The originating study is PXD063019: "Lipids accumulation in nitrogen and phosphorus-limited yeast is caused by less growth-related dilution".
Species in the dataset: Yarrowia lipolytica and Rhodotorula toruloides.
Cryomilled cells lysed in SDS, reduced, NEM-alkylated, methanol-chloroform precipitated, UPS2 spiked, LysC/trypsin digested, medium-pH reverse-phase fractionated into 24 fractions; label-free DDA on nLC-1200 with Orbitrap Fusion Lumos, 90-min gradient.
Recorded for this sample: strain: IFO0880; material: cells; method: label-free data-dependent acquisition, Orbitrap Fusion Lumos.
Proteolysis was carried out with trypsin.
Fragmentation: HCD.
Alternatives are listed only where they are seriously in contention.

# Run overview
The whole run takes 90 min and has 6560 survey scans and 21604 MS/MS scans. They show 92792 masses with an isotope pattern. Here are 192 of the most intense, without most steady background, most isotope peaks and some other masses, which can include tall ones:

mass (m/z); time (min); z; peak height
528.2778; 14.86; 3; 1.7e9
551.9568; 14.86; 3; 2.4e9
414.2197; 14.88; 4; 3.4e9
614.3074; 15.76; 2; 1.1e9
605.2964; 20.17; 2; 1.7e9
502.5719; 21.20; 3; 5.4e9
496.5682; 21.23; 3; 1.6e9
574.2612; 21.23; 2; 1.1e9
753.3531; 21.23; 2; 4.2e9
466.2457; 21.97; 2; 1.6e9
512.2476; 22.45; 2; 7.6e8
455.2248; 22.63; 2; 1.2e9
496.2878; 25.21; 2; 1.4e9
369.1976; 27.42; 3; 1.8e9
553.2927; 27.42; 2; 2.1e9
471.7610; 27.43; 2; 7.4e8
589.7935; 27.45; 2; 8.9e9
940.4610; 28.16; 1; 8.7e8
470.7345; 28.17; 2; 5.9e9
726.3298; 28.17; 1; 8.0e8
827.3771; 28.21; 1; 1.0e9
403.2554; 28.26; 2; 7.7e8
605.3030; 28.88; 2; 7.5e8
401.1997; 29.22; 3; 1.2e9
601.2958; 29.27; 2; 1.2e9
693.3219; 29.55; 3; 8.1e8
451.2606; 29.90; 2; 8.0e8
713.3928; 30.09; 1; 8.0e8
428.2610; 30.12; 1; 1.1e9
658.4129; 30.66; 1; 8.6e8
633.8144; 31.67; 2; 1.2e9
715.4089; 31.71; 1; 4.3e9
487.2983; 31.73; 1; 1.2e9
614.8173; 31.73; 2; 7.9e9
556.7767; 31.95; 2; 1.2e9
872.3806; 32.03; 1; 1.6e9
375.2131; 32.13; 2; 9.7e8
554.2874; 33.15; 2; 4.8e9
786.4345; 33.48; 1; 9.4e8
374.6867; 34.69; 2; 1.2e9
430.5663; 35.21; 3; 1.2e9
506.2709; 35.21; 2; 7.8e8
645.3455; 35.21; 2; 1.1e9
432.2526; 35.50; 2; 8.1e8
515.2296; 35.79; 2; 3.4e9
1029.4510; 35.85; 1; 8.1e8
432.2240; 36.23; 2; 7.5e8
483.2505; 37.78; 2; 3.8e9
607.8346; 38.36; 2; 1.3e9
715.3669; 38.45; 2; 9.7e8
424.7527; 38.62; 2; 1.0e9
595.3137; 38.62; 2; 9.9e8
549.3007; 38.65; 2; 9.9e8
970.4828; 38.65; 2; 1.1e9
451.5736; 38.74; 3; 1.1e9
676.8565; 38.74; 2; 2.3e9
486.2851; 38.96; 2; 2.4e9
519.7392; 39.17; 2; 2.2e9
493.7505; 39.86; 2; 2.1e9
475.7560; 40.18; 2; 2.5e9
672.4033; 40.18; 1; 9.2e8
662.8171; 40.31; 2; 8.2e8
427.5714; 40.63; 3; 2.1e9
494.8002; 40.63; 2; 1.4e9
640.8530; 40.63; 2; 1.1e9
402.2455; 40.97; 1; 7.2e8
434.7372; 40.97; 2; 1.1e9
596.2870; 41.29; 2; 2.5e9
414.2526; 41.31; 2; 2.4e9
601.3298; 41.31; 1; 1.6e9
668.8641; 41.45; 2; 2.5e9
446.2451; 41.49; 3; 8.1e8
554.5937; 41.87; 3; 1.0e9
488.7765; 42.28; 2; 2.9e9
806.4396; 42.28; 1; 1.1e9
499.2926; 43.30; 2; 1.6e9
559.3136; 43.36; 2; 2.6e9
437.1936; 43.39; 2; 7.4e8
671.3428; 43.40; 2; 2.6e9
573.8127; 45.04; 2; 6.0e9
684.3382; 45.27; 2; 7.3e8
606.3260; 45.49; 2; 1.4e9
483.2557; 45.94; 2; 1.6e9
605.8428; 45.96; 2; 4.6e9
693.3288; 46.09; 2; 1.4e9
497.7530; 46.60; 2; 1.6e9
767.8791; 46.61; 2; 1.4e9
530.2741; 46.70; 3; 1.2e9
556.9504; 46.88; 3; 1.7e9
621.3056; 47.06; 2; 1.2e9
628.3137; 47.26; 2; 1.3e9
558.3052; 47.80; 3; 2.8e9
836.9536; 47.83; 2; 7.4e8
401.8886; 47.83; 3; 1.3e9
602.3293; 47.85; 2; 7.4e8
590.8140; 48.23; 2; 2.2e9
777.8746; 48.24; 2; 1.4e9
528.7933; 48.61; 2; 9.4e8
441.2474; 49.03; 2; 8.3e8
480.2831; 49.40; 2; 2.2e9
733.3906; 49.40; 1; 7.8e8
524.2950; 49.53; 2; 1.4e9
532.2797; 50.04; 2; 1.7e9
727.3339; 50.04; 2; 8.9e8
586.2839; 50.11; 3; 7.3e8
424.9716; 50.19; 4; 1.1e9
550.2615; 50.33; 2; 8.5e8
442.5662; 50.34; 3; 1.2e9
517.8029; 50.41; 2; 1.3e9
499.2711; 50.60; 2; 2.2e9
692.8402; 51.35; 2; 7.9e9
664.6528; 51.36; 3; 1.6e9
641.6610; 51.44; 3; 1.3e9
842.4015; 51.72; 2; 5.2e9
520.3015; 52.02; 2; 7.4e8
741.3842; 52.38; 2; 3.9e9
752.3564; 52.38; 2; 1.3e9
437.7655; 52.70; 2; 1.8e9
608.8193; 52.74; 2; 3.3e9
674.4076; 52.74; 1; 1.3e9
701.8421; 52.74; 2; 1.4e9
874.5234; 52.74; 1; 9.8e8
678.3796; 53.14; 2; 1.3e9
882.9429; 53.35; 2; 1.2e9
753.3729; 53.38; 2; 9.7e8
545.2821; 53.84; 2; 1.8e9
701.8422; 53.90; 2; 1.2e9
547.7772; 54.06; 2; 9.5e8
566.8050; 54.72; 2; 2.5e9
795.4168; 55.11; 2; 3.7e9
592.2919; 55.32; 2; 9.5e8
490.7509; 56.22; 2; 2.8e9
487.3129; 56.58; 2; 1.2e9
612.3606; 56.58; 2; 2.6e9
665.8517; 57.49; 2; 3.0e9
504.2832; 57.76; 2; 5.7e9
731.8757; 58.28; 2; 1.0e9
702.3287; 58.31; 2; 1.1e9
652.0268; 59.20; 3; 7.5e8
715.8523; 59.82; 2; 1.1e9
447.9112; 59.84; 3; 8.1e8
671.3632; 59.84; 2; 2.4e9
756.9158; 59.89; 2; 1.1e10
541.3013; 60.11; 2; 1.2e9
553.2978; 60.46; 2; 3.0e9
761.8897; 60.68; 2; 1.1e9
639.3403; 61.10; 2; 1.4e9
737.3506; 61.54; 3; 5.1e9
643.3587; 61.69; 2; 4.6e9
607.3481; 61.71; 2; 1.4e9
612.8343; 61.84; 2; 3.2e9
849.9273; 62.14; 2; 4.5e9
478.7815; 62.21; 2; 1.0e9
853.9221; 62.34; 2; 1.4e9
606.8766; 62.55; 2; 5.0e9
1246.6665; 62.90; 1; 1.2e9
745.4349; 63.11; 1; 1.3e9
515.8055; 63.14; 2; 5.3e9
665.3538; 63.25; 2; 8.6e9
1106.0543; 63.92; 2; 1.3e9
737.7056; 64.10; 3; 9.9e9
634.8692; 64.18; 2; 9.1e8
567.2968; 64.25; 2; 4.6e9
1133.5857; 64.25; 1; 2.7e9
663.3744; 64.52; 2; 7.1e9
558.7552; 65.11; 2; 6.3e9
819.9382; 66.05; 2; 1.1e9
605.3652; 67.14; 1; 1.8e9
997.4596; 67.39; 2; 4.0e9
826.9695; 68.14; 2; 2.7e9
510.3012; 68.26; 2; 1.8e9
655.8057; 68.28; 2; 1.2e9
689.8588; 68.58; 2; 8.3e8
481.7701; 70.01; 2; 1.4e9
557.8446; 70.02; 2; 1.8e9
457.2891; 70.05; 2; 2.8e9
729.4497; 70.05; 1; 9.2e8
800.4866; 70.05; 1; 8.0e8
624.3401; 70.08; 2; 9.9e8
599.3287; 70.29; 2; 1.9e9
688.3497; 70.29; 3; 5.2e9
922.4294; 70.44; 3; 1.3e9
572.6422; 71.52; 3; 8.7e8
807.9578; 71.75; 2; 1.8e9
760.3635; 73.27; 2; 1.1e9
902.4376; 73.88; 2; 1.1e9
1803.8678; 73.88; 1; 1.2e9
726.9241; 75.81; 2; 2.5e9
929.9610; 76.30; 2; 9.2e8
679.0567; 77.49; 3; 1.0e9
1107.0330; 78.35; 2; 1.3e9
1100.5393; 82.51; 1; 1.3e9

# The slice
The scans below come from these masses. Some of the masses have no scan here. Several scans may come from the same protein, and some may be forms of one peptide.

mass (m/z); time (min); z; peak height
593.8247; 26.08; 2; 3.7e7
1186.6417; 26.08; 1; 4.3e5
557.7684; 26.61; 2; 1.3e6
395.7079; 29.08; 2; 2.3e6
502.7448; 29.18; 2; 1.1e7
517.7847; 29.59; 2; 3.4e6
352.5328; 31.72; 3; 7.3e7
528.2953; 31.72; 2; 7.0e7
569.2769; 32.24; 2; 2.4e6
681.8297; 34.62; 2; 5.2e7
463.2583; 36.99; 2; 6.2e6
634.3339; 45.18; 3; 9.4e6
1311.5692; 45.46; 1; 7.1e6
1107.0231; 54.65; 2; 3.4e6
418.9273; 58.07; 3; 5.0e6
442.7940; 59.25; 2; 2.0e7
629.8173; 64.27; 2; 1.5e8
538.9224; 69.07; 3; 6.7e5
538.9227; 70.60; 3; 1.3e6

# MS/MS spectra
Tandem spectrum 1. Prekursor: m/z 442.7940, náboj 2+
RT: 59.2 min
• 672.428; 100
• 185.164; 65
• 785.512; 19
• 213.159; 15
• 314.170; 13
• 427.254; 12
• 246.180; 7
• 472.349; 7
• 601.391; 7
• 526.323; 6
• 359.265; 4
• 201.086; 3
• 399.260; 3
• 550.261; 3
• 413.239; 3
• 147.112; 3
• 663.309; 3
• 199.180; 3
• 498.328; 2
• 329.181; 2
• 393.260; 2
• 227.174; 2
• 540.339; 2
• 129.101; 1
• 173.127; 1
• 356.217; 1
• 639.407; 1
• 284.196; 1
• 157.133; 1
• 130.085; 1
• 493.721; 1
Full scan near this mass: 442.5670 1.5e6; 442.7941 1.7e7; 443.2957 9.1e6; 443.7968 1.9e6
ID: VIAELLVK
How sure: uncertain, 50%
Alternatives: VLAELLVK, uncertain, 50%
Protein: BY PROTMAP: gi|472587509|gb|EMS25005.1| cohesin complex subunit SA-1/2 [Rhodosporidium toruloides NP11] gi|647398558|emb|CDR42575.1| RHTO0S07e01508g1_1 [Rhodosporidium toruloides] (FGENESH: predicted gene_7.15, A0A0K3CDJ1)
Annotation (top candidate):
• 672.428; 100 y6+
• 185.164; 65 a2+
• 785.512; 19 y7+
• 213.159; 15 b2+
• 314.170; 13 int IAE
• 427.254; 12 int IAEL
• 246.180; 7 y2+
• 472.349; 7 y4+
• 601.391; 7 y5+
• 526.323; 6 b5+
• 359.265; 4 y3+
• 201.086; 3 int AE
• 399.260; 3 unassigned
• 550.261; 3 unassigned
• 413.239; 3 b4+
• 147.112; 3 y1+
• 663.309; 3 unassigned
• 199.180; 3 int LL-CO
• 498.328; 2 a5+
• 329.181; 2 unassigned
• 393.260; 2 y7++
• 227.174; 2 int LL
• 540.339; 2 unassigned
• 129.101; 1 y1-H2O+
• 173.127; 1 unassigned
• 356.217; 1 int ELL
• 639.407; 1 b6+
• 284.196; 1 b3+
• 157.133; 1 unassigned
• 130.085; 1 y1-NH3+
• 493.721; 1 unassigned

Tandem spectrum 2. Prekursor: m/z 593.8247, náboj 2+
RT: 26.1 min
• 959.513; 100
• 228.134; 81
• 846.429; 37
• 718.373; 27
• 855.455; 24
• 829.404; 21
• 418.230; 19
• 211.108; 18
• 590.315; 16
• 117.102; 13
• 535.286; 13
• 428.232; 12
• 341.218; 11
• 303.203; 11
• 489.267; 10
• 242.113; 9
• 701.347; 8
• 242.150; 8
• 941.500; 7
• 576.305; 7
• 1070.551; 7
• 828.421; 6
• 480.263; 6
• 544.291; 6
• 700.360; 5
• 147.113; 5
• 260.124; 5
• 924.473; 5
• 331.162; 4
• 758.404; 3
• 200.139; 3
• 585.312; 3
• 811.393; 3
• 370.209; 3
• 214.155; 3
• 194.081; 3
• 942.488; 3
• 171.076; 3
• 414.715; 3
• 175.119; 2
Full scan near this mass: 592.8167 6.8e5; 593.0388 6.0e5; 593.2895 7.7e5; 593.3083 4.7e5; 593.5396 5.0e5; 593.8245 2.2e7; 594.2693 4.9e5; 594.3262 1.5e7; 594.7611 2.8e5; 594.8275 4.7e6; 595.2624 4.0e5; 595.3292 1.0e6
ID: VQIQQTADGVK
How sure: secure, 99%
Alternatives: -
Protein: Phosphatidate cytidylyltransferase (CDS1, A0A2Z6EYW9)
Annotation:
• 959.513; 100 y9+
• 228.134; 81 b2+
• 846.429; 37 y8+
• 718.373; 27 y7+
• 855.455; 24 unassigned
• 829.404; 21 y8-NH3+
• 418.230; 19 y4+
• 211.108; 18 b2-NH3+
• 590.315; 16 y6+
• 117.102; 13 unassigned
• 535.286; 13 y10-H2O++
• 428.232; 12 unassigned
• 341.218; 11 b3+
• 303.203; 11 y3+
• 489.267; 10 y5+
• 242.113; 9 unassigned
• 701.347; 8 y7-NH3+
• 242.150; 8 int QI
• 941.500; 7 y9-H2O+
• 576.305; 7 unassigned
• 1070.551; 7 y10-NH3+
• 828.421; 6 y8-H2O+
• 480.263; 6 y9++
• 544.291; 6 y10++
• 700.360; 5 y7-H2O+
• 147.113; 5 y1+
• 260.124; 5 unassigned
• 924.473; 5 unassigned
• 331.162; 4 unassigned
• 758.404; 3 unassigned
• 200.139; 3 a2+
• 585.312; 3 prec-NH3++
• 811.393; 3 unassigned
• 370.209; 3 int QIQ
• 214.155; 3 int QI-CO
• 194.081; 3 unassigned
• 942.488; 3 y9-NH3+
• 171.076; 3 unassigned
• 414.715; 3 y8-H2O++
• 175.119; 2 unassigned

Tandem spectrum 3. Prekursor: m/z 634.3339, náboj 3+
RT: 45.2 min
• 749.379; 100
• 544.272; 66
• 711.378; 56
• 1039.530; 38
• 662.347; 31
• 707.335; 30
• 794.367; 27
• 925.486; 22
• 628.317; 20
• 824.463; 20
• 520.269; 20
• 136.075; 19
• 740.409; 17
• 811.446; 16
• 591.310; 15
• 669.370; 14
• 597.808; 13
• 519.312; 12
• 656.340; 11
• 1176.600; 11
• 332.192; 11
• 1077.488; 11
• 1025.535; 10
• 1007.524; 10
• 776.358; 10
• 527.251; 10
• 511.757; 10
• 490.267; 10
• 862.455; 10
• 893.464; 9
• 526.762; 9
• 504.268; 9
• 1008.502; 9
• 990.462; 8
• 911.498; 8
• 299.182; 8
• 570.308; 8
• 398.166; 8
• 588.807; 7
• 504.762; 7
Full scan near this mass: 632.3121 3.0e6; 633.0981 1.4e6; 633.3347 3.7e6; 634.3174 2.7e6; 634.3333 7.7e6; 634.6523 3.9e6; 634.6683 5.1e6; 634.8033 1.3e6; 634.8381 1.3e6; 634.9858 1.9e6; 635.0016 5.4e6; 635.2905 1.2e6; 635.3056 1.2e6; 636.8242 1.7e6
ID: TLAHFVAANNLSATNQTK
How sure: secure, 99%
Alternatives: -
Protein: BY PROTMAP: gi|472587509|gb|EMS25005.1| cohesin complex subunit SA-1/2 [Rhodosporidium toruloides NP11] gi|647398558|emb|CDR42575.1| RHTO0S07e01508g1_1 [Rhodosporidium toruloides] (FGENESH: predicted gene_7.15, A0A0K3CDJ1)
Annotation:
• 749.379; 100 y7+
• 544.272; 66 unassigned
• 711.378; 56 unassigned
• 1039.530; 38 b10+
• 662.347; 31 y6+
• 707.335; 30 unassigned
• 794.367; 27 unassigned
• 925.486; 22 b9+
• 628.317; 20 unassigned
• 824.463; 20 unassigned
• 520.269; 20 b10++
• 136.075; 19 unassigned
• 740.409; 17 b7+
• 811.446; 16 b8+
• 591.310; 15 y5+
• 669.370; 14 b6+
• 597.808; 13 unassigned
• 519.312; 12 unassigned
• 656.340; 11 unassigned
• 1176.600; 11 unassigned
• 332.192; 11 unassigned
• 1077.488; 11 unassigned
• 1025.535; 10 unassigned
• 1007.524; 10 unassigned
• 776.358; 10 unassigned
• 527.251; 10 unassigned
• 511.757; 10 b10-NH3++
• 490.267; 10 unassigned
• 862.455; 10 y8+
• 893.464; 9 unassigned
• 526.762; 9 unassigned
• 504.268; 9 unassigned
• 1008.502; 9 unassigned
• 990.462; 8 unassigned
• 911.498; 8 unassigned
• 299.182; 8 unassigned
• 570.308; 8 b5+
• 398.166; 8 unassigned
• 588.807; 7 unassigned
• 504.762; 7 unassigned

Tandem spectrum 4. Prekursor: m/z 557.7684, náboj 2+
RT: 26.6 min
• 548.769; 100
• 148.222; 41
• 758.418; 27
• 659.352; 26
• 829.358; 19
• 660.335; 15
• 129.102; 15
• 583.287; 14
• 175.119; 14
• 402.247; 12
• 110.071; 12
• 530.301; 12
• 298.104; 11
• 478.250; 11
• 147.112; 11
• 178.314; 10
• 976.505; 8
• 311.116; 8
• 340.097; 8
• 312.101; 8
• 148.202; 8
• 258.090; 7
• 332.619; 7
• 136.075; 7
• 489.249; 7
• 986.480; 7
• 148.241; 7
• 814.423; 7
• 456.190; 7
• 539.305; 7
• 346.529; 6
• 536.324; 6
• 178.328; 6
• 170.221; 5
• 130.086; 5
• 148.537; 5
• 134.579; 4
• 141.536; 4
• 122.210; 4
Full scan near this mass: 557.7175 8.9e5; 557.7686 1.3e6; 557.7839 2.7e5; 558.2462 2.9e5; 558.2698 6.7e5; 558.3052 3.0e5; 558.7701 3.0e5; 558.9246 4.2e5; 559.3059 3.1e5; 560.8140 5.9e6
ID: QC(nem)VEQVQR
How sure: probable, 95%
Alternatives: -
Protein: FGENESH: predicted gene_7.9 protein (FGENESH: predicted gene_7.9, A0A0K3CFM0)
Annotation:
• 548.769; 100 prec-H2O++
• 148.222; 41 unassigned
• 758.418; 27 y6+
• 659.352; 26 y5+
• 829.358; 19 unassigned
• 660.335; 15 unassigned
• 129.102; 15 unassigned
• 583.287; 14 unassigned
• 175.119; 14 y1+
• 402.247; 12 y3+
• 110.071; 12 unassigned
• 530.301; 12 y4+
• 298.104; 11 unassigned
• 478.250; 11 unassigned
• 147.112; 11 unassigned
• 178.314; 10 unassigned
• 976.505; 8 unassigned
• 311.116; 8 unassigned
• 340.097; 8 b2-NH3+
• 312.101; 8 unassigned
• 148.202; 8 unassigned
• 258.090; 7 unassigned
• 332.619; 7 unassigned
• 136.075; 7 unassigned
• 489.249; 7 unassigned
• 986.480; 7 y7+
• 148.241; 7 unassigned
• 814.423; 7 unassigned
• 456.190; 7 b3+
• 539.305; 7 unassigned
• 346.529; 6 unassigned
• 536.324; 6 unassigned
• 178.328; 6 unassigned
• 170.221; 5 unassigned
• 130.086; 5 unassigned
• 148.537; 5 unassigned
• 134.579; 4 unassigned
• 141.536; 4 unassigned
• 122.210; 4 unassigned

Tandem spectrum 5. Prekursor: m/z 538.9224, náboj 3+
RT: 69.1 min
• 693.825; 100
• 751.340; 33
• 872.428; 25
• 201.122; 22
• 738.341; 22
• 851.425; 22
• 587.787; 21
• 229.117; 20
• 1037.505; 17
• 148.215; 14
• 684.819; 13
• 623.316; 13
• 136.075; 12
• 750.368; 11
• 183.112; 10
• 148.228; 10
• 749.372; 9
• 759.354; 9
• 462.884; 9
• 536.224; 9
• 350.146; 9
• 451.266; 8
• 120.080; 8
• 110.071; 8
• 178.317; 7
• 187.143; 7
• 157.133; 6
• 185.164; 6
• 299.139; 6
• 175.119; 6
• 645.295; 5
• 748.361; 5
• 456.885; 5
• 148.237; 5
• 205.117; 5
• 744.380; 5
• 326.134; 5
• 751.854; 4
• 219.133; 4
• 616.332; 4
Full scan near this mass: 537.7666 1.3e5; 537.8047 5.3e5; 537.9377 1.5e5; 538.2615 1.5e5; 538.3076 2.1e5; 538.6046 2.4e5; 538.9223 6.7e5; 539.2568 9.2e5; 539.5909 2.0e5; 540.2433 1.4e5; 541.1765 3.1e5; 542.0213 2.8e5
ID: IDPDHWIDGDYLR
How sure: secure, 99%
Alternatives: -
Protein: BY PROTMAP: gi|472587509|gb|EMS25005.1| cohesin complex subunit SA-1/2 [Rhodosporidium toruloides NP11] gi|647398558|emb|CDR42575.1| RHTO0S07e01508g1_1 [Rhodosporidium toruloides] (FGENESH: predicted gene_7.15, A0A0K3CDJ1)
Annotation:
• 693.825; 100 y11++
• 751.340; 33 y12++
• 872.428; 25 unassigned
• 201.122; 22 a2+
• 738.341; 22 y6+
• 851.425; 22 y7+
• 587.787; 21 y9++
• 229.117; 20 b2+
• 1037.505; 17 y8+
• 148.215; 14 unassigned
• 684.819; 13 y11-H2O++
• 623.316; 13 y5+
• 136.075; 12 immonium Y
• 750.368; 11 unassigned
• 183.112; 10 unassigned
• 148.228; 10 unassigned
• 749.372; 9 unassigned
• 759.354; 9 unassigned
• 462.884; 9 y11+++
• 536.224; 9 int PDHW
• 350.146; 9 int PDH
• 451.266; 8 y3+
• 120.080; 8 unassigned
• 110.071; 8 immonium H
• 178.317; 7 unassigned
• 187.143; 7 unassigned
• 157.133; 6 unassigned
• 185.164; 6 unassigned
• 299.139; 6 unassigned
• 175.119; 6 y1+
• 645.295; 5 y10++
• 748.361; 5 unassigned
• 456.885; 5 unassigned
• 148.237; 5 unassigned
• 205.117; 5 unassigned
• 744.380; 5 unassigned
• 326.134; 5 unassigned
• 751.854; 4 unassigned
• 219.133; 4 unassigned
• 616.332; 4 unassigned

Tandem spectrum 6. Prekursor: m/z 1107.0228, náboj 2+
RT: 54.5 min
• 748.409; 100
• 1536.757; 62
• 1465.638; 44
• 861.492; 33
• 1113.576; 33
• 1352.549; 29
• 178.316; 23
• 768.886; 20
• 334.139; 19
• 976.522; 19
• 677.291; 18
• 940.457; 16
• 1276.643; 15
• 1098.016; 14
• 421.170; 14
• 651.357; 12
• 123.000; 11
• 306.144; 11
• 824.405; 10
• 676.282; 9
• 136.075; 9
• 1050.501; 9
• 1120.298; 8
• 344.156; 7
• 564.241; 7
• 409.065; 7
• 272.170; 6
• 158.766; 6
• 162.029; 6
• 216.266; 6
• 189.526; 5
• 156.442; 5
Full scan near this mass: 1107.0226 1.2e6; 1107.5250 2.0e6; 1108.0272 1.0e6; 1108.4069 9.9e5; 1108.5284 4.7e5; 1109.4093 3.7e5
ID: (ac)-AGYSQQPYYHDLPPGPQPR
How sure: secure, 99%
Alternatives: -
Protein: Chitin synthase (FGENESH: predicted gene_11.58, A0A0K3CR72)
Annotation:
• 748.409; 100 y7+
• 1536.757; 62 y13+
• 1465.638; 44 b12+
• 861.492; 33 y8+
• 1113.576; 33 y10+
• 1352.549; 29 b11+
• 178.316; 23 unassigned
• 768.886; 20 y13++
• 334.139; 19 b3+
• 976.522; 19 y9+
• 677.291; 18 b6+
• 940.457; 16 y16++
• 1276.643; 15 y11+
• 1098.016; 14 prec-H2O++
• 421.170; 14 b4+
• 651.357; 12 y6+
• 123.000; 11 unassigned
• 306.144; 11 a3+
• 824.405; 10 y14-NH3++
• 676.282; 9 unassigned
• 136.075; 9 immonium Y
• 1050.501; 9 y18++
• 1120.298; 8 unassigned
• 344.156; 7 int SQQ
• 564.241; 7 unassigned
• 409.065; 7 unassigned
• 272.170; 6 y2+
• 158.766; 6 unassigned
• 162.029; 6 unassigned
• 216.266; 6 unassigned
• 189.526; 5 unassigned
• 156.442; 5 unassigned

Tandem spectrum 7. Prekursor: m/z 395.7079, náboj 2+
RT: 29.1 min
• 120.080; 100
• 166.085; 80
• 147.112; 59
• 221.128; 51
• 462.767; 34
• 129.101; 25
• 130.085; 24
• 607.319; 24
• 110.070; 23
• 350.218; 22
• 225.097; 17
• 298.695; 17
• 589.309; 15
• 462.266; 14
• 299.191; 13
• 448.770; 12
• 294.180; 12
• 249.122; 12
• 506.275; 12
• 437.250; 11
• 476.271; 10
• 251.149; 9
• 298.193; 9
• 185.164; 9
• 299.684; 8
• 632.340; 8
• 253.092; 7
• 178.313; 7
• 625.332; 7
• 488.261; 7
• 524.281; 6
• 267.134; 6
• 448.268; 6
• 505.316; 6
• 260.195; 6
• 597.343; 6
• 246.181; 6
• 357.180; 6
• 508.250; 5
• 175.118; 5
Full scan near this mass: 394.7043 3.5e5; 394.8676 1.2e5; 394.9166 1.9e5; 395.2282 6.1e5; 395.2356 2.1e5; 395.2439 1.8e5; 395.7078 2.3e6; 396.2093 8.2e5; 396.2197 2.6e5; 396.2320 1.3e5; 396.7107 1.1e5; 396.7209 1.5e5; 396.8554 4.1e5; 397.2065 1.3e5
ID: VLHSSTF
How sure: probable, 90%
Alternatives: -
Protein: BY PROTMAP: gi|472587509|gb|EMS25005.1| cohesin complex subunit SA-1/2 [Rhodosporidium toruloides NP11] gi|647398558|emb|CDR42575.1| RHTO0S07e01508g1_1 [Rhodosporidium toruloides] (FGENESH: predicted gene_7.15, A0A0K3CDJ1)
Annotation:
• 120.080; 100 immonium F
• 166.085; 80 y1+
• 147.112; 59 unassigned
• 221.128; 51 unassigned
• 462.767; 34 unassigned
• 129.101; 25 unassigned
• 130.085; 24 unassigned
• 607.319; 24 b6-H2O+
• 110.070; 23 immonium H
• 350.218; 22 b3+
• 225.097; 17 int HS
• 298.695; 17 unassigned
• 589.309; 15 unassigned
• 462.266; 14 unassigned
• 299.191; 13 unassigned
• 448.770; 12 unassigned
• 294.180; 12 unassigned
• 249.122; 12 y2-H2O+
• 506.275; 12 b5-H2O+
• 437.250; 11 b4+
• 476.271; 10 unassigned
• 251.149; 9 int LH
• 298.193; 9 unassigned
• 185.164; 9 a2+
• 299.684; 8 unassigned
• 632.340; 8 unassigned
• 253.092; 7 unassigned
• 178.313; 7 unassigned
• 625.332; 7 b6+
• 488.261; 7 unassigned
• 524.281; 6 b5+
• 267.134; 6 y2+
• 448.268; 6 unassigned
• 505.316; 6 unassigned
• 260.195; 6 unassigned
• 597.343; 6 unassigned
• 246.181; 6 unassigned
• 357.180; 6 unassigned
• 508.250; 5 unassigned
• 175.118; 5 unassigned

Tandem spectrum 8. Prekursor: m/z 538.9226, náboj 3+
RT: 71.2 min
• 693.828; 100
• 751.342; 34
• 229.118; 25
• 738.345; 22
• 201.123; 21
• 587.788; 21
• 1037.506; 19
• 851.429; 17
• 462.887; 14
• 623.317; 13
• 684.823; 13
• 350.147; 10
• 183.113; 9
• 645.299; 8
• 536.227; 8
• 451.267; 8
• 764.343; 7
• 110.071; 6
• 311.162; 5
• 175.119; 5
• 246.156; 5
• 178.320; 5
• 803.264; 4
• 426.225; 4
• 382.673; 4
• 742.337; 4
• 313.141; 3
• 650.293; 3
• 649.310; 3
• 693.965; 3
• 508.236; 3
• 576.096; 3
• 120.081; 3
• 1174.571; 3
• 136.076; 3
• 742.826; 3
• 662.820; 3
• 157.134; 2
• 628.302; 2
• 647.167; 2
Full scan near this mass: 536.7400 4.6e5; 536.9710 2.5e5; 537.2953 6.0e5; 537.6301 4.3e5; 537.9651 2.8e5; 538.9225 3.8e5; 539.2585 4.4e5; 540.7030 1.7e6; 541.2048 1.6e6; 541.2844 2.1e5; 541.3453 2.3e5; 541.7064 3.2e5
Same precursor as scan 5, but 2 min later. Shared peaks include that scan's y6+, y7+, y8+, y9++, y10++, y11++, y11+++ and y12++.
ID: IDPDHWIDGDYLR
How sure: secure, 99%
Alternatives: -
Protein: BY PROTMAP: gi|472587509|gb|EMS25005.1| cohesin complex subunit SA-1/2 [Rhodosporidium toruloides NP11] gi|647398558|emb|CDR42575.1| RHTO0S07e01508g1_1 [Rhodosporidium toruloides] (FGENESH: predicted gene_7.15, A0A0K3CDJ1)
Annotation:
• 693.828; 100 y11++
• 751.342; 34 y12++
• 229.118; 25 b2+
• 738.345; 22 y6+
• 201.123; 21 a2+
• 587.788; 21 y9++
• 1037.506; 19 y8+
• 851.429; 17 y7+
• 462.887; 14 y11+++
• 623.317; 13 y5+
• 684.823; 13 y11-H2O++
• 350.147; 10 int PDH
• 183.113; 9 unassigned
• 645.299; 8 y10++
• 536.227; 8 int PDHW
• 451.267; 8 y3+
• 764.343; 7 b6+
• 110.071; 6 immonium H
• 311.162; 5 unassigned
• 175.119; 5 y1+
• 246.156; 5 unassigned
• 178.320; 5 unassigned
• 803.264; 4 unassigned
• 426.225; 4 unassigned
• 382.673; 4 b6++
• 742.337; 4 y12-H2O++
• 313.141; 3 unassigned
• 650.293; 3 unassigned
• 649.310; 3 int PDHWI
• 693.965; 3 unassigned
• 508.236; 3 unassigned
• 576.096; 3 unassigned
• 120.081; 3 unassigned
• 1174.571; 3 y9+
• 136.076; 3 immonium Y
• 742.826; 3 y12-NH3++
• 662.820; 3 unassigned
• 157.134; 2 unassigned
• 628.302; 2 unassigned
• 647.167; 2 unassigned

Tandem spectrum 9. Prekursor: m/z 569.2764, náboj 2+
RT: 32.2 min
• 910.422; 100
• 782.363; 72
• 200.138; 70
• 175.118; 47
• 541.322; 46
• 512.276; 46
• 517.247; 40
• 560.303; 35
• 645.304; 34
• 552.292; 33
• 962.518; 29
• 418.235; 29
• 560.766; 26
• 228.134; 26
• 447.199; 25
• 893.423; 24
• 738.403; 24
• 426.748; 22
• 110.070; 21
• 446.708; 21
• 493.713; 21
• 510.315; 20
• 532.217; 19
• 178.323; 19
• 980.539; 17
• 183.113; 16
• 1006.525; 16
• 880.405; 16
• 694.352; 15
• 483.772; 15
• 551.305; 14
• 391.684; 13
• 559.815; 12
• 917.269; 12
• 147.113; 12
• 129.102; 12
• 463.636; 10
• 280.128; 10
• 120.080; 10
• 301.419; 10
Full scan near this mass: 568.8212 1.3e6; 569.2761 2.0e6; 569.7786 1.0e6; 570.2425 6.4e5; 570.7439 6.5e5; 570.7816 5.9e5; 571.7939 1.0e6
ID: NIQHLC(nem)ER
How sure: probable, 85%
Alternatives: anything else, outside chance, 15%
Protein: Chitin synthase (FGENESH: predicted gene_11.58, A0A0K3CR72)
Annotation:
• 910.422; 100 y6+
• 782.363; 72 y5+
• 200.138; 70 a2+
• 175.118; 47 y1+
• 541.322; 46 unassigned
• 512.276; 46 unassigned
• 517.247; 40 unassigned
• 560.303; 35 unassigned
• 645.304; 34 y4+
• 552.292; 33 unassigned
• 962.518; 29 unassigned
• 418.235; 29 unassigned
• 560.766; 26 prec-NH3++
• 228.134; 26 b2+
• 447.199; 25 y6-NH3++
• 893.423; 24 unassigned
• 738.403; 24 unassigned
• 426.748; 22 unassigned
• 110.070; 21 immonium H
• 446.708; 21 y6-H2O++
• 493.713; 21 unassigned
• 510.315; 20 unassigned
• 532.217; 19 y3+
• 178.323; 19 unassigned
• 980.539; 17 unassigned
• 183.113; 16 unassigned
• 1006.525; 16 unassigned
• 880.405; 16 unassigned
• 694.352; 15 unassigned
• 483.772; 15 unassigned
• 551.305; 14 unassigned
• 391.684; 13 y5++
• 559.815; 12 unassigned
• 917.269; 12 unassigned
• 147.113; 12 unassigned
• 129.102; 12 unassigned
• 463.636; 10 unassigned
• 280.128; 10 unassigned
• 120.080; 10 unassigned
• 301.419; 10 unassigned

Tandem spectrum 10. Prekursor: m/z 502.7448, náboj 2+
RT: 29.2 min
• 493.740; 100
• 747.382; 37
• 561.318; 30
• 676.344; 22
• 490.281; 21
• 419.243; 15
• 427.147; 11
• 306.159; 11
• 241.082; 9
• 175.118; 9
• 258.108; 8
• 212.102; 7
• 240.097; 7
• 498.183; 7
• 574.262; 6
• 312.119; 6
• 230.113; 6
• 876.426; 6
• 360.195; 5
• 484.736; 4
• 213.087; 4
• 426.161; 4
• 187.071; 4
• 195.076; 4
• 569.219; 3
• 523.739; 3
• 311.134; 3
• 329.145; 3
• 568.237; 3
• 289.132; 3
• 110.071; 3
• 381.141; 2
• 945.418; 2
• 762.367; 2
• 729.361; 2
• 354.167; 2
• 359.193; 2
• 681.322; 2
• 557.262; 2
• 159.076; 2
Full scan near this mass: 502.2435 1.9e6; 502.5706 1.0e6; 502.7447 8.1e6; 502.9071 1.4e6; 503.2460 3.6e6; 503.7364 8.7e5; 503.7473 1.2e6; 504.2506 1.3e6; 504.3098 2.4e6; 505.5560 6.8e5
ID: QEADAAIMR
How sure: secure, 99%
Alternatives: -
Protein: Small EDRK-rich factor-like N-terminal domain-containing protein (AAT19DRAFT_14528, A0A2T0A836)
Annotation:
• 493.740; 100 prec-H2O++
• 747.382; 37 y7+
• 561.318; 30 y5+
• 676.344; 22 y6+
• 490.281; 21 y4+
• 419.243; 15 y3+
• 427.147; 11 b4-NH3+
• 306.159; 11 y2+
• 241.082; 9 b2-NH3+
• 175.118; 9 y1+
• 258.108; 8 b2+
• 212.102; 7 unassigned
• 240.097; 7 b2-H2O+
• 498.183; 7 b5-NH3+
• 574.262; 6 unassigned
• 312.119; 6 b3-NH3+
• 230.113; 6 a2+
• 876.426; 6 y8+
• 360.195; 5 unassigned
• 484.736; 4 unassigned
• 213.087; 4 unassigned
• 426.161; 4 b4-H2O+
• 187.071; 4 int AD
• 195.076; 4 unassigned
• 569.219; 3 b6-NH3+
• 523.739; 3 unassigned
• 311.134; 3 b3-H2O+
• 329.145; 3 b3+
• 568.237; 3 b6-H2O+
• 289.132; 3 y2-NH3+
• 110.071; 3 unassigned
• 381.141; 2 unassigned
• 945.418; 2 unassigned
• 762.367; 2 unassigned
• 729.361; 2 unassigned
• 354.167; 2 unassigned
• 359.193; 2 unassigned
• 681.322; 2 b7-H2O+
• 557.262; 2 unassigned
• 159.076; 2 int AD-CO

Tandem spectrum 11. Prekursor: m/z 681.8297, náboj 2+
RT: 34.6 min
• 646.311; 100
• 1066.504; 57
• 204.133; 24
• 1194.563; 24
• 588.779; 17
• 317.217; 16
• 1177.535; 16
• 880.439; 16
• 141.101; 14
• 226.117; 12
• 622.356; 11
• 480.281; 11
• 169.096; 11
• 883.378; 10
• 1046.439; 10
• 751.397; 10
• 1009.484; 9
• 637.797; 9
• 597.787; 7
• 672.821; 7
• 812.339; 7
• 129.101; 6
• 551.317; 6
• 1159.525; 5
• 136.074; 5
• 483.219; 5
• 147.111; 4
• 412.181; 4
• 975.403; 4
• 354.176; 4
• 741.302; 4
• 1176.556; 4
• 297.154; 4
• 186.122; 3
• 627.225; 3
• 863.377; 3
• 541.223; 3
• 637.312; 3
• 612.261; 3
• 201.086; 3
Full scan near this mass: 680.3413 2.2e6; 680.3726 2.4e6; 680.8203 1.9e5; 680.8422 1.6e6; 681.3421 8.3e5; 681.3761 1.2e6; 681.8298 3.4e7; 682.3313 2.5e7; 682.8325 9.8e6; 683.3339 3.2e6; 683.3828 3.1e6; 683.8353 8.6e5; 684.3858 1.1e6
ID: APQGEEEAAYLGK
How sure: secure, 99%
Alternatives: -
Protein: BY PROTMAP: gi|472586126|gb|EMS23654.1| Legume-like lectin [Rhodosporidium toruloides NP11] gi|647397790|emb|CDR41054.1| RHTO0S05e11254g1_1 [Rhodosporidium toruloides] (FGENESH: predicted gene_12.327, A0A0K3CSZ4)
Annotation:
• 646.311; 100 y12++
• 1066.504; 57 y10+
• 204.133; 24 y2+
• 1194.563; 24 y11+
• 588.779; 17 y11-H2O++
• 317.217; 16 y3+
• 1177.535; 16 y11-NH3+
• 880.439; 16 y8+
• 141.101; 14 a2+
• 226.117; 12 int PQ
• 622.356; 11 y6+
• 480.281; 11 y4+
• 169.096; 11 b2+
• 883.378; 10 b9+
• 1046.439; 10 b10+
• 751.397; 10 y7+
• 1009.484; 9 y9+
• 637.797; 9 y12-NH3++
• 597.787; 7 y11++
• 672.821; 7 prec-H2O++
• 812.339; 7 b8+
• 129.101; 6 y1-H2O+
• 551.317; 6 y5+
• 1159.525; 5 b11+
• 136.074; 5 immonium Y
• 483.219; 5 b5+
• 147.111; 4 y1+
• 412.181; 4 int PQGE
• 975.403; 4 unassigned
• 354.176; 4 b4+
• 741.302; 4 b7+
• 1176.556; 4 y11-H2O+
• 297.154; 4 b3+
• 186.122; 3 y2-H2O+
• 627.225; 3 unassigned
• 863.377; 3 unassigned
• 541.223; 3 int PQGEE
• 637.312; 3 y12-H2O++
• 612.261; 3 b6+
• 201.086; 3 int EA

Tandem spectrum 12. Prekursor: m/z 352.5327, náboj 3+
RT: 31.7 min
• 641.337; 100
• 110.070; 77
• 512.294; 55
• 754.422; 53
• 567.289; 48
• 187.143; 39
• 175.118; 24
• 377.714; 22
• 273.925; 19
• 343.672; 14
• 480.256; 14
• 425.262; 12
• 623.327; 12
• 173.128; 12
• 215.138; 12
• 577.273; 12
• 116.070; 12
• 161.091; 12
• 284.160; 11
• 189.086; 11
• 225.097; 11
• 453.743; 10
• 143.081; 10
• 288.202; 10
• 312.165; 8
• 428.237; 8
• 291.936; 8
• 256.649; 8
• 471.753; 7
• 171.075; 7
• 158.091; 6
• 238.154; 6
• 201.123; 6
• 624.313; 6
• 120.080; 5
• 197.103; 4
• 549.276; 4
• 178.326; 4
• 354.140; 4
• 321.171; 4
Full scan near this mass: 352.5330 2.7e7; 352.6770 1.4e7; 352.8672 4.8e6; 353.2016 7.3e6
ID: LSTLESHLR
How sure: secure, 99%
Alternatives: -
Protein: BY PROTMAP: gi|472586126|gb|EMS23654.1| Legume-like lectin [Rhodosporidium toruloides NP11] gi|647397790|emb|CDR41054.1| RHTO0S05e11254g1_1 [Rhodosporidium toruloides] (FGENESH: predicted gene_12.327, A0A0K3CSZ4)
Annotation:
• 641.337; 100 y5+
• 110.070; 77 immonium H
• 512.294; 55 y4+
• 754.422; 53 y6+
• 567.289; 48 unassigned
• 187.143; 39 int TL-CO
• 175.118; 24 y1+
• 377.714; 22 y6++
• 273.925; 19 unassigned
• 343.672; 14 unassigned
• 480.256; 14 unassigned
• 425.262; 12 y3+
• 623.327; 12 y5-H2O+
• 173.128; 12 a2+
• 215.138; 12 int TL
• 577.273; 12 unassigned
• 116.070; 12 unassigned
• 161.091; 12 int ST-CO
• 284.160; 11 b3-H2O+
• 189.086; 11 int ST
• 225.097; 11 int SH
• 453.743; 10 unassigned
• 143.081; 10 unassigned
• 288.202; 10 y2+
• 312.165; 8 y5-H2O++
• 428.237; 8 y7++
• 291.936; 8 unassigned
• 256.649; 8 y4++
• 471.753; 7 y8++
• 171.075; 7 int ST-H2O
• 158.091; 6 y1-NH3+
• 238.154; 6 unassigned
• 201.123; 6 b2+
• 624.313; 6 y5-NH3+
• 120.080; 5 unassigned
• 197.103; 4 int SH-CO
• 549.276; 4 unassigned
• 178.326; 4 unassigned
• 354.140; 4 int ESH
• 321.171; 4 y5++

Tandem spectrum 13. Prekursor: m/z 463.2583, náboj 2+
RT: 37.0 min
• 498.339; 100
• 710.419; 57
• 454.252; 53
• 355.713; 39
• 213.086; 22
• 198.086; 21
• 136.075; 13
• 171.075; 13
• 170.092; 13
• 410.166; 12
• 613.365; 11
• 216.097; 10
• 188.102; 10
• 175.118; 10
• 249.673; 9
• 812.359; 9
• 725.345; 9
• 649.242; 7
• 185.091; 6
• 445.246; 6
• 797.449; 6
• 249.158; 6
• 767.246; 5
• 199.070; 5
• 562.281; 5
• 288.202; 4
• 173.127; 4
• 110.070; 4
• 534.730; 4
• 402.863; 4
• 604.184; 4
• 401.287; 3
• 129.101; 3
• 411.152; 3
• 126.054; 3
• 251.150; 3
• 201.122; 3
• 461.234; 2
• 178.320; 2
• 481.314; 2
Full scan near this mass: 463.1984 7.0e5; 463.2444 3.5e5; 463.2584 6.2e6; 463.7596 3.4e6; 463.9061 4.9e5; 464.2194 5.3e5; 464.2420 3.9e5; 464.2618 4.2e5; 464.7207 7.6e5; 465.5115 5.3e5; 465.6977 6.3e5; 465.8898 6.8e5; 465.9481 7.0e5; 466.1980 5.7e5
ID: QSPDPLIR
How sure: secure, 99%
Alternatives: -
Protein: FGENESH: predicted gene_7.9 protein (FGENESH: predicted gene_7.9, A0A0K3CFM0)
Annotation:
• 498.339; 100 y4+
• 710.419; 57 y6+
• 454.252; 53 prec-H2O++
• 355.713; 39 y6++
• 213.086; 22 int PD
• 198.086; 21 b2-H2O+
• 136.075; 13 unassigned
• 171.075; 13 unassigned
• 170.092; 13 unassigned
• 410.166; 12 b4-H2O+
• 613.365; 11 y5+
• 216.097; 10 b2+
• 188.102; 10 a2+
• 175.118; 10 y1+
• 249.673; 9 y4++
• 812.359; 9 unassigned
• 725.345; 9 unassigned
• 649.242; 7 unassigned
• 185.091; 6 int SP
• 445.246; 6 unassigned
• 797.449; 6 y7+
• 249.158; 6 unassigned
• 767.246; 5 unassigned
• 199.070; 5 b2-NH3+
• 562.281; 5 unassigned
• 288.202; 4 y2+
• 173.127; 4 unassigned
• 110.070; 4 unassigned
• 534.730; 4 unassigned
• 402.863; 4 unassigned
• 604.184; 4 unassigned
• 401.287; 3 y3+
• 129.101; 3 unassigned
• 411.152; 3 b4-NH3+
• 126.054; 3 unassigned
• 251.150; 3 unassigned
• 201.122; 3 unassigned
• 461.234; 2 unassigned
• 178.320; 2 unassigned
• 481.314; 2 y4-NH3+

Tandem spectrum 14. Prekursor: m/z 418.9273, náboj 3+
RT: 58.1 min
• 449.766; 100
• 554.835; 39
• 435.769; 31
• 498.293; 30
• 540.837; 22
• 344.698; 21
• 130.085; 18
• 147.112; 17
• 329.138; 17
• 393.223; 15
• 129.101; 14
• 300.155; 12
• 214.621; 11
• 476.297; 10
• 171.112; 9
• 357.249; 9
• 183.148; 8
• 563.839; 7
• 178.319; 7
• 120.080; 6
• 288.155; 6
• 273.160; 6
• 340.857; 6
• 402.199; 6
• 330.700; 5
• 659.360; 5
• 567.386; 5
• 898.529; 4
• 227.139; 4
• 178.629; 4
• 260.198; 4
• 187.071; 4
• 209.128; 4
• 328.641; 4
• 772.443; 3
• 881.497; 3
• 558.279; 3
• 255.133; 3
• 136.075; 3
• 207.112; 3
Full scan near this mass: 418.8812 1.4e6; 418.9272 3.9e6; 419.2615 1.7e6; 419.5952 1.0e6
ID: RRDFLPLPLK
How sure: secure, 99%
Alternatives: -
Protein: Isocitrate dehydrogenase [NAD] subunit 1, mitochondrial (Rt10032_c07g3058, A0A511KF91)
Annotation:
• 449.766; 100 b7++
• 554.835; 39 b9++
• 435.769; 31 unassigned
• 498.293; 30 b8++
• 540.837; 22 unassigned
• 344.698; 21 b5++
• 130.085; 18 y1-NH3+
• 147.112; 17 y1+
• 329.138; 17 unassigned
• 393.223; 15 b6++
• 129.101; 14 y1-H2O+
• 300.155; 12 unassigned
• 214.621; 11 b3++
• 476.297; 10 unassigned
• 171.112; 9 unassigned
• 357.249; 9 y3+
• 183.148; 8 unassigned
• 563.839; 7 unassigned
• 178.319; 7 unassigned
• 120.080; 6 immonium F
• 288.155; 6 b4++
• 273.160; 6 unassigned
• 340.857; 6 unassigned
• 402.199; 6 unassigned
• 330.700; 5 unassigned
• 659.360; 5 unassigned
• 567.386; 5 y5+
• 898.529; 4 b7+
• 227.139; 4 unassigned
• 178.629; 4 unassigned
• 260.198; 4 y2+
• 187.071; 4 unassigned
• 209.128; 4 unassigned
• 328.641; 4 unassigned
• 772.443; 3 unassigned
• 881.497; 3 b7-NH3+
• 558.279; 3 b4-NH3+
• 255.133; 3 unassigned
• 136.075; 3 unassigned
• 207.112; 3 unassigned

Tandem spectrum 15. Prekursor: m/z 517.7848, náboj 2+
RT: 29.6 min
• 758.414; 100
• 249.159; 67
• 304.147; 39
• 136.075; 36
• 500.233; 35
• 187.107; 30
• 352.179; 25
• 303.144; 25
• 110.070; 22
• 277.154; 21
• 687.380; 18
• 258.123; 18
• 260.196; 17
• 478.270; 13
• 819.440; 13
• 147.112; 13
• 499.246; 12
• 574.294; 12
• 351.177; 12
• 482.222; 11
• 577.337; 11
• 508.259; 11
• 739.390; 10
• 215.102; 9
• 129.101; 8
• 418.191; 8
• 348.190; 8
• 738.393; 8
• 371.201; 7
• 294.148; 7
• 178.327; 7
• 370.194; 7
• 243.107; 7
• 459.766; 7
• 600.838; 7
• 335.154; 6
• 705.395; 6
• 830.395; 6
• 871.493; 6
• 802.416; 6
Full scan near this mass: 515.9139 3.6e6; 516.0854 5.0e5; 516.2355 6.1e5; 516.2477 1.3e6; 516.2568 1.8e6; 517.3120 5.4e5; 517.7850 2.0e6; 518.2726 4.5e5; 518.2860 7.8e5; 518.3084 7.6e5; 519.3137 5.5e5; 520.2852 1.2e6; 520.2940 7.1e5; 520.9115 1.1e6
ID: YIALQNNAK
How sure: probable, 85%
Alternatives: anything else, outside chance, 15%
Protein: Chitin synthase (FGENESH: predicted gene_11.58, A0A0K3CR72)
Annotation:
• 758.414; 100 y7+
• 249.159; 67 a2+
• 304.147; 39 unassigned
• 136.075; 36 immonium Y
• 500.233; 35 unassigned
• 187.107; 30 unassigned
• 352.179; 25 unassigned
• 303.144; 25 unassigned
• 110.070; 22 unassigned
• 277.154; 21 b2+
• 687.380; 18 y6+
• 258.123; 18 unassigned
• 260.196; 17 unassigned
• 478.270; 13 unassigned
• 819.440; 13 unassigned
• 147.112; 13 y1+
• 499.246; 12 unassigned
• 574.294; 12 y5+
• 351.177; 12 unassigned
• 482.222; 11 unassigned
• 577.337; 11 unassigned
• 508.259; 11 unassigned
• 739.390; 10 unassigned
• 215.102; 9 unassigned
• 129.101; 8 y1-H2O+
• 418.191; 8 unassigned
• 348.190; 8 b3+
• 738.393; 8 unassigned
• 371.201; 7 y7-NH3++
• 294.148; 7 unassigned
• 178.327; 7 unassigned
• 370.194; 7 unassigned
• 243.107; 7 int QN
• 459.766; 7 unassigned
• 600.838; 7 unassigned
• 335.154; 6 unassigned
• 705.395; 6 unassigned
• 830.395; 6 unassigned
• 871.493; 6 y8+
• 802.416; 6 unassigned

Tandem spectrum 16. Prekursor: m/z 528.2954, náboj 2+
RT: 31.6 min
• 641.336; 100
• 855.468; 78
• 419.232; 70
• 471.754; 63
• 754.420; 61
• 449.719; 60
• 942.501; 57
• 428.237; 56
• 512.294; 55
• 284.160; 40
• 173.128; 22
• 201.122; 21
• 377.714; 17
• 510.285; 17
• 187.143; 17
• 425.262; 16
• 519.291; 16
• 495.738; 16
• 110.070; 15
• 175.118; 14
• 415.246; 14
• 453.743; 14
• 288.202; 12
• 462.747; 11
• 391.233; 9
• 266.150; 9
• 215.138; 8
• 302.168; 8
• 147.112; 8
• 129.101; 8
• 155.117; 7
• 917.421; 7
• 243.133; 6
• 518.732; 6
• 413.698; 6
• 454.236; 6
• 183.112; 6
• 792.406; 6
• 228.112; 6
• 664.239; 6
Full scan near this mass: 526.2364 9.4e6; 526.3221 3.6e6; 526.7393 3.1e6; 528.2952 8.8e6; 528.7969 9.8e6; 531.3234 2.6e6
Same neutral mass as scan 12, in a different charge state and at about the same time. Shared peaks include that scan's y2+, y3+, y4+, y5+, y6+, y6++, y7++ and y8++.
ID: LSTLESHLR
How sure: secure, 99%
Alternatives: -
Protein: BY PROTMAP: gi|472586126|gb|EMS23654.1| Legume-like lectin [Rhodosporidium toruloides NP11] gi|647397790|emb|CDR41054.1| RHTO0S05e11254g1_1 [Rhodosporidium toruloides] (FGENESH: predicted gene_12.327, A0A0K3CSZ4)
Annotation:
• 641.336; 100 y5+
• 855.468; 78 y7+
• 419.232; 70 y7-H2O++
• 471.754; 63 y8++
• 754.420; 61 y6+
• 449.719; 60 unassigned
• 942.501; 57 y8+
• 428.237; 56 y7++
• 512.294; 55 y4+
• 284.160; 40 b3-H2O+
• 173.128; 22 a2+
• 201.122; 21 b2+
• 377.714; 17 y6++
• 510.285; 17 unassigned
• 187.143; 17 int TL-CO
• 425.262; 16 y3+
• 519.291; 16 prec-H2O++
• 495.738; 16 unassigned
• 110.070; 15 immonium H
• 175.118; 14 y1+
• 415.246; 14 unassigned
• 453.743; 14 unassigned
• 288.202; 12 y2+
• 462.747; 11 y8-H2O++
• 391.233; 9 unassigned
• 266.150; 9 unassigned
• 215.138; 8 int TL
• 302.168; 8 b3+
• 147.112; 8 unassigned
• 129.101; 8 unassigned
• 155.117; 7 unassigned
• 917.421; 7 unassigned
• 243.133; 6 int LE
• 518.732; 6 unassigned
• 413.698; 6 unassigned
• 454.236; 6 unassigned
• 183.112; 6 b2-H2O+
• 792.406; 6 unassigned
• 228.112; 6 unassigned
• 664.239; 6 unassigned

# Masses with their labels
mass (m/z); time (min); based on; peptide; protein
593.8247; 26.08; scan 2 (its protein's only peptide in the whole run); VQIQQTADGVK; CDS1 (rests on one peptide)
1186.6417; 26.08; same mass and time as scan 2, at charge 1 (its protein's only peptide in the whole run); VQIQQTADGVK; CDS1 (rests on one peptide)
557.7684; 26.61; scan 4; QC(nem)VEQVQR; FGENESH: predicted gene_7.9 protein (A0A0K3CFM0)
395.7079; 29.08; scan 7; VLHSSTF; BY PROTMAP: gi|472587509|gb|EMS25005.1| cohesin complex subunit SA-1/2 [Rhodosporidium toruloides NP11] gi|647398558|emb|CDR42575.1| RHTO0S07e01508g1_1 [Rhodosporidium toruloides] (A0A0K3CDJ1)
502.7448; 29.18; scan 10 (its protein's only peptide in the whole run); QEADAAIMR; Small EDRK-rich factor-like N-terminal domain-containing protein (A0A2T0A836) (rests on one peptide)
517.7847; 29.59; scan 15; YIALQNNAK; Chitin synthase (A0A0K3CR72)
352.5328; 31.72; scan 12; LSTLESHLR; BY PROTMAP: gi|472586126|gb|EMS23654.1| Legume-like lectin [Rhodosporidium toruloides NP11] gi|647397790|emb|CDR41054.1| RHTO0S05e11254g1_1 [Rhodosporidium toruloides] (A0A0K3CSZ4)
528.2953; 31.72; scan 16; LSTLESHLR; BY PROTMAP: gi|472586126|gb|EMS23654.1| Legume-like lectin [Rhodosporidium toruloides NP11] gi|647397790|emb|CDR41054.1| RHTO0S05e11254g1_1 [Rhodosporidium toruloides] (A0A0K3CSZ4)
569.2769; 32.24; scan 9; NIQHLC(nem)ER; Chitin synthase (A0A0K3CR72)
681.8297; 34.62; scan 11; APQGEEEAAYLGK; BY PROTMAP: gi|472586126|gb|EMS23654.1| Legume-like lectin [Rhodosporidium toruloides NP11] gi|647397790|emb|CDR41054.1| RHTO0S05e11254g1_1 [Rhodosporidium toruloides] (A0A0K3CSZ4)
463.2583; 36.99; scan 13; QSPDPLIR; FGENESH: predicted gene_7.9 protein (A0A0K3CFM0)
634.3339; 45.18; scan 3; TLAHFVAANNLSATNQTK; BY PROTMAP: gi|472587509|gb|EMS25005.1| cohesin complex subunit SA-1/2 [Rhodosporidium toruloides NP11] gi|647398558|emb|CDR42575.1| RHTO0S07e01508g1_1 [Rhodosporidium toruloides] (A0A0K3CDJ1)
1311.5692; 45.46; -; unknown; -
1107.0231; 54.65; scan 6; (ac)-AGYSQQPYYHDLPPGPQPR; Chitin synthase (A0A0K3CR72)
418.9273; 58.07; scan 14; RRDFLPLPLK; Isocitrate dehydrogenase [NAD] subunit 1, mitochondrial (A0A511KF91)
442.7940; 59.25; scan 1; VIAELLVK (I or L uncertain); BY PROTMAP: gi|472587509|gb|EMS25005.1| cohesin complex subunit SA-1/2 [Rhodosporidium toruloides NP11] gi|647398558|emb|CDR42575.1| RHTO0S07e01508g1_1 [Rhodosporidium toruloides] (A0A0K3CDJ1)
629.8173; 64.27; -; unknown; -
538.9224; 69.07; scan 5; IDPDHWIDGDYLR; BY PROTMAP: gi|472587509|gb|EMS25005.1| cohesin complex subunit SA-1/2 [Rhodosporidium toruloides NP11] gi|647398558|emb|CDR42575.1| RHTO0S07e01508g1_1 [Rhodosporidium toruloides] (A0A0K3CDJ1)
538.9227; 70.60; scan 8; IDPDHWIDGDYLR; BY PROTMAP: gi|472587509|gb|EMS25005.1| cohesin complex subunit SA-1/2 [Rhodosporidium toruloides NP11] gi|647398558|emb|CDR42575.1| RHTO0S07e01508g1_1 [Rhodosporidium toruloides] (A0A0K3CDJ1)

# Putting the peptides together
- Scans 1, 3, 5, 7 and 8: 4 peptides of BY PROTMAP: gi|472587509|gb|EMS25005.1| cohesin complex subunit SA-1/2 [Rhodosporidium toruloides NP11] gi|647398558|emb|CDR42575.1| RHTO0S07e01508g1_1 [Rhodosporidium toruloides] (FGENESH: predicted gene_7.15, A0A0K3CDJ1). These scans cover residues 390-402, 549-556, 818-835 and 1138-1144 of its 1530 residues.
- Scans 4 and 13: 2 peptides of FGENESH: predicted gene_7.9 protein (FGENESH: predicted gene_7.9, A0A0K3CFM0). These scans cover residues 2112-2119 and 2145-2152 of its 2266 residues.
- Scans 6, 9 and 15: 3 peptides of Chitin synthase (FGENESH: predicted gene_11.58, A0A0K3CR72). These scans cover residues 2-20, 352-359 and 554-562 of its 978 residues.
- Scans 11, 12 and 16: 2 peptides of BY PROTMAP: gi|472586126|gb|EMS23654.1| Legume-like lectin [Rhodosporidium toruloides NP11] gi|647397790|emb|CDR41054.1| RHTO0S05e11254g1_1 [Rhodosporidium toruloides] (FGENESH: predicted gene_12.327, A0A0K3CSZ4). These scans cover residues 237-249 and 435-443 of its 556 residues.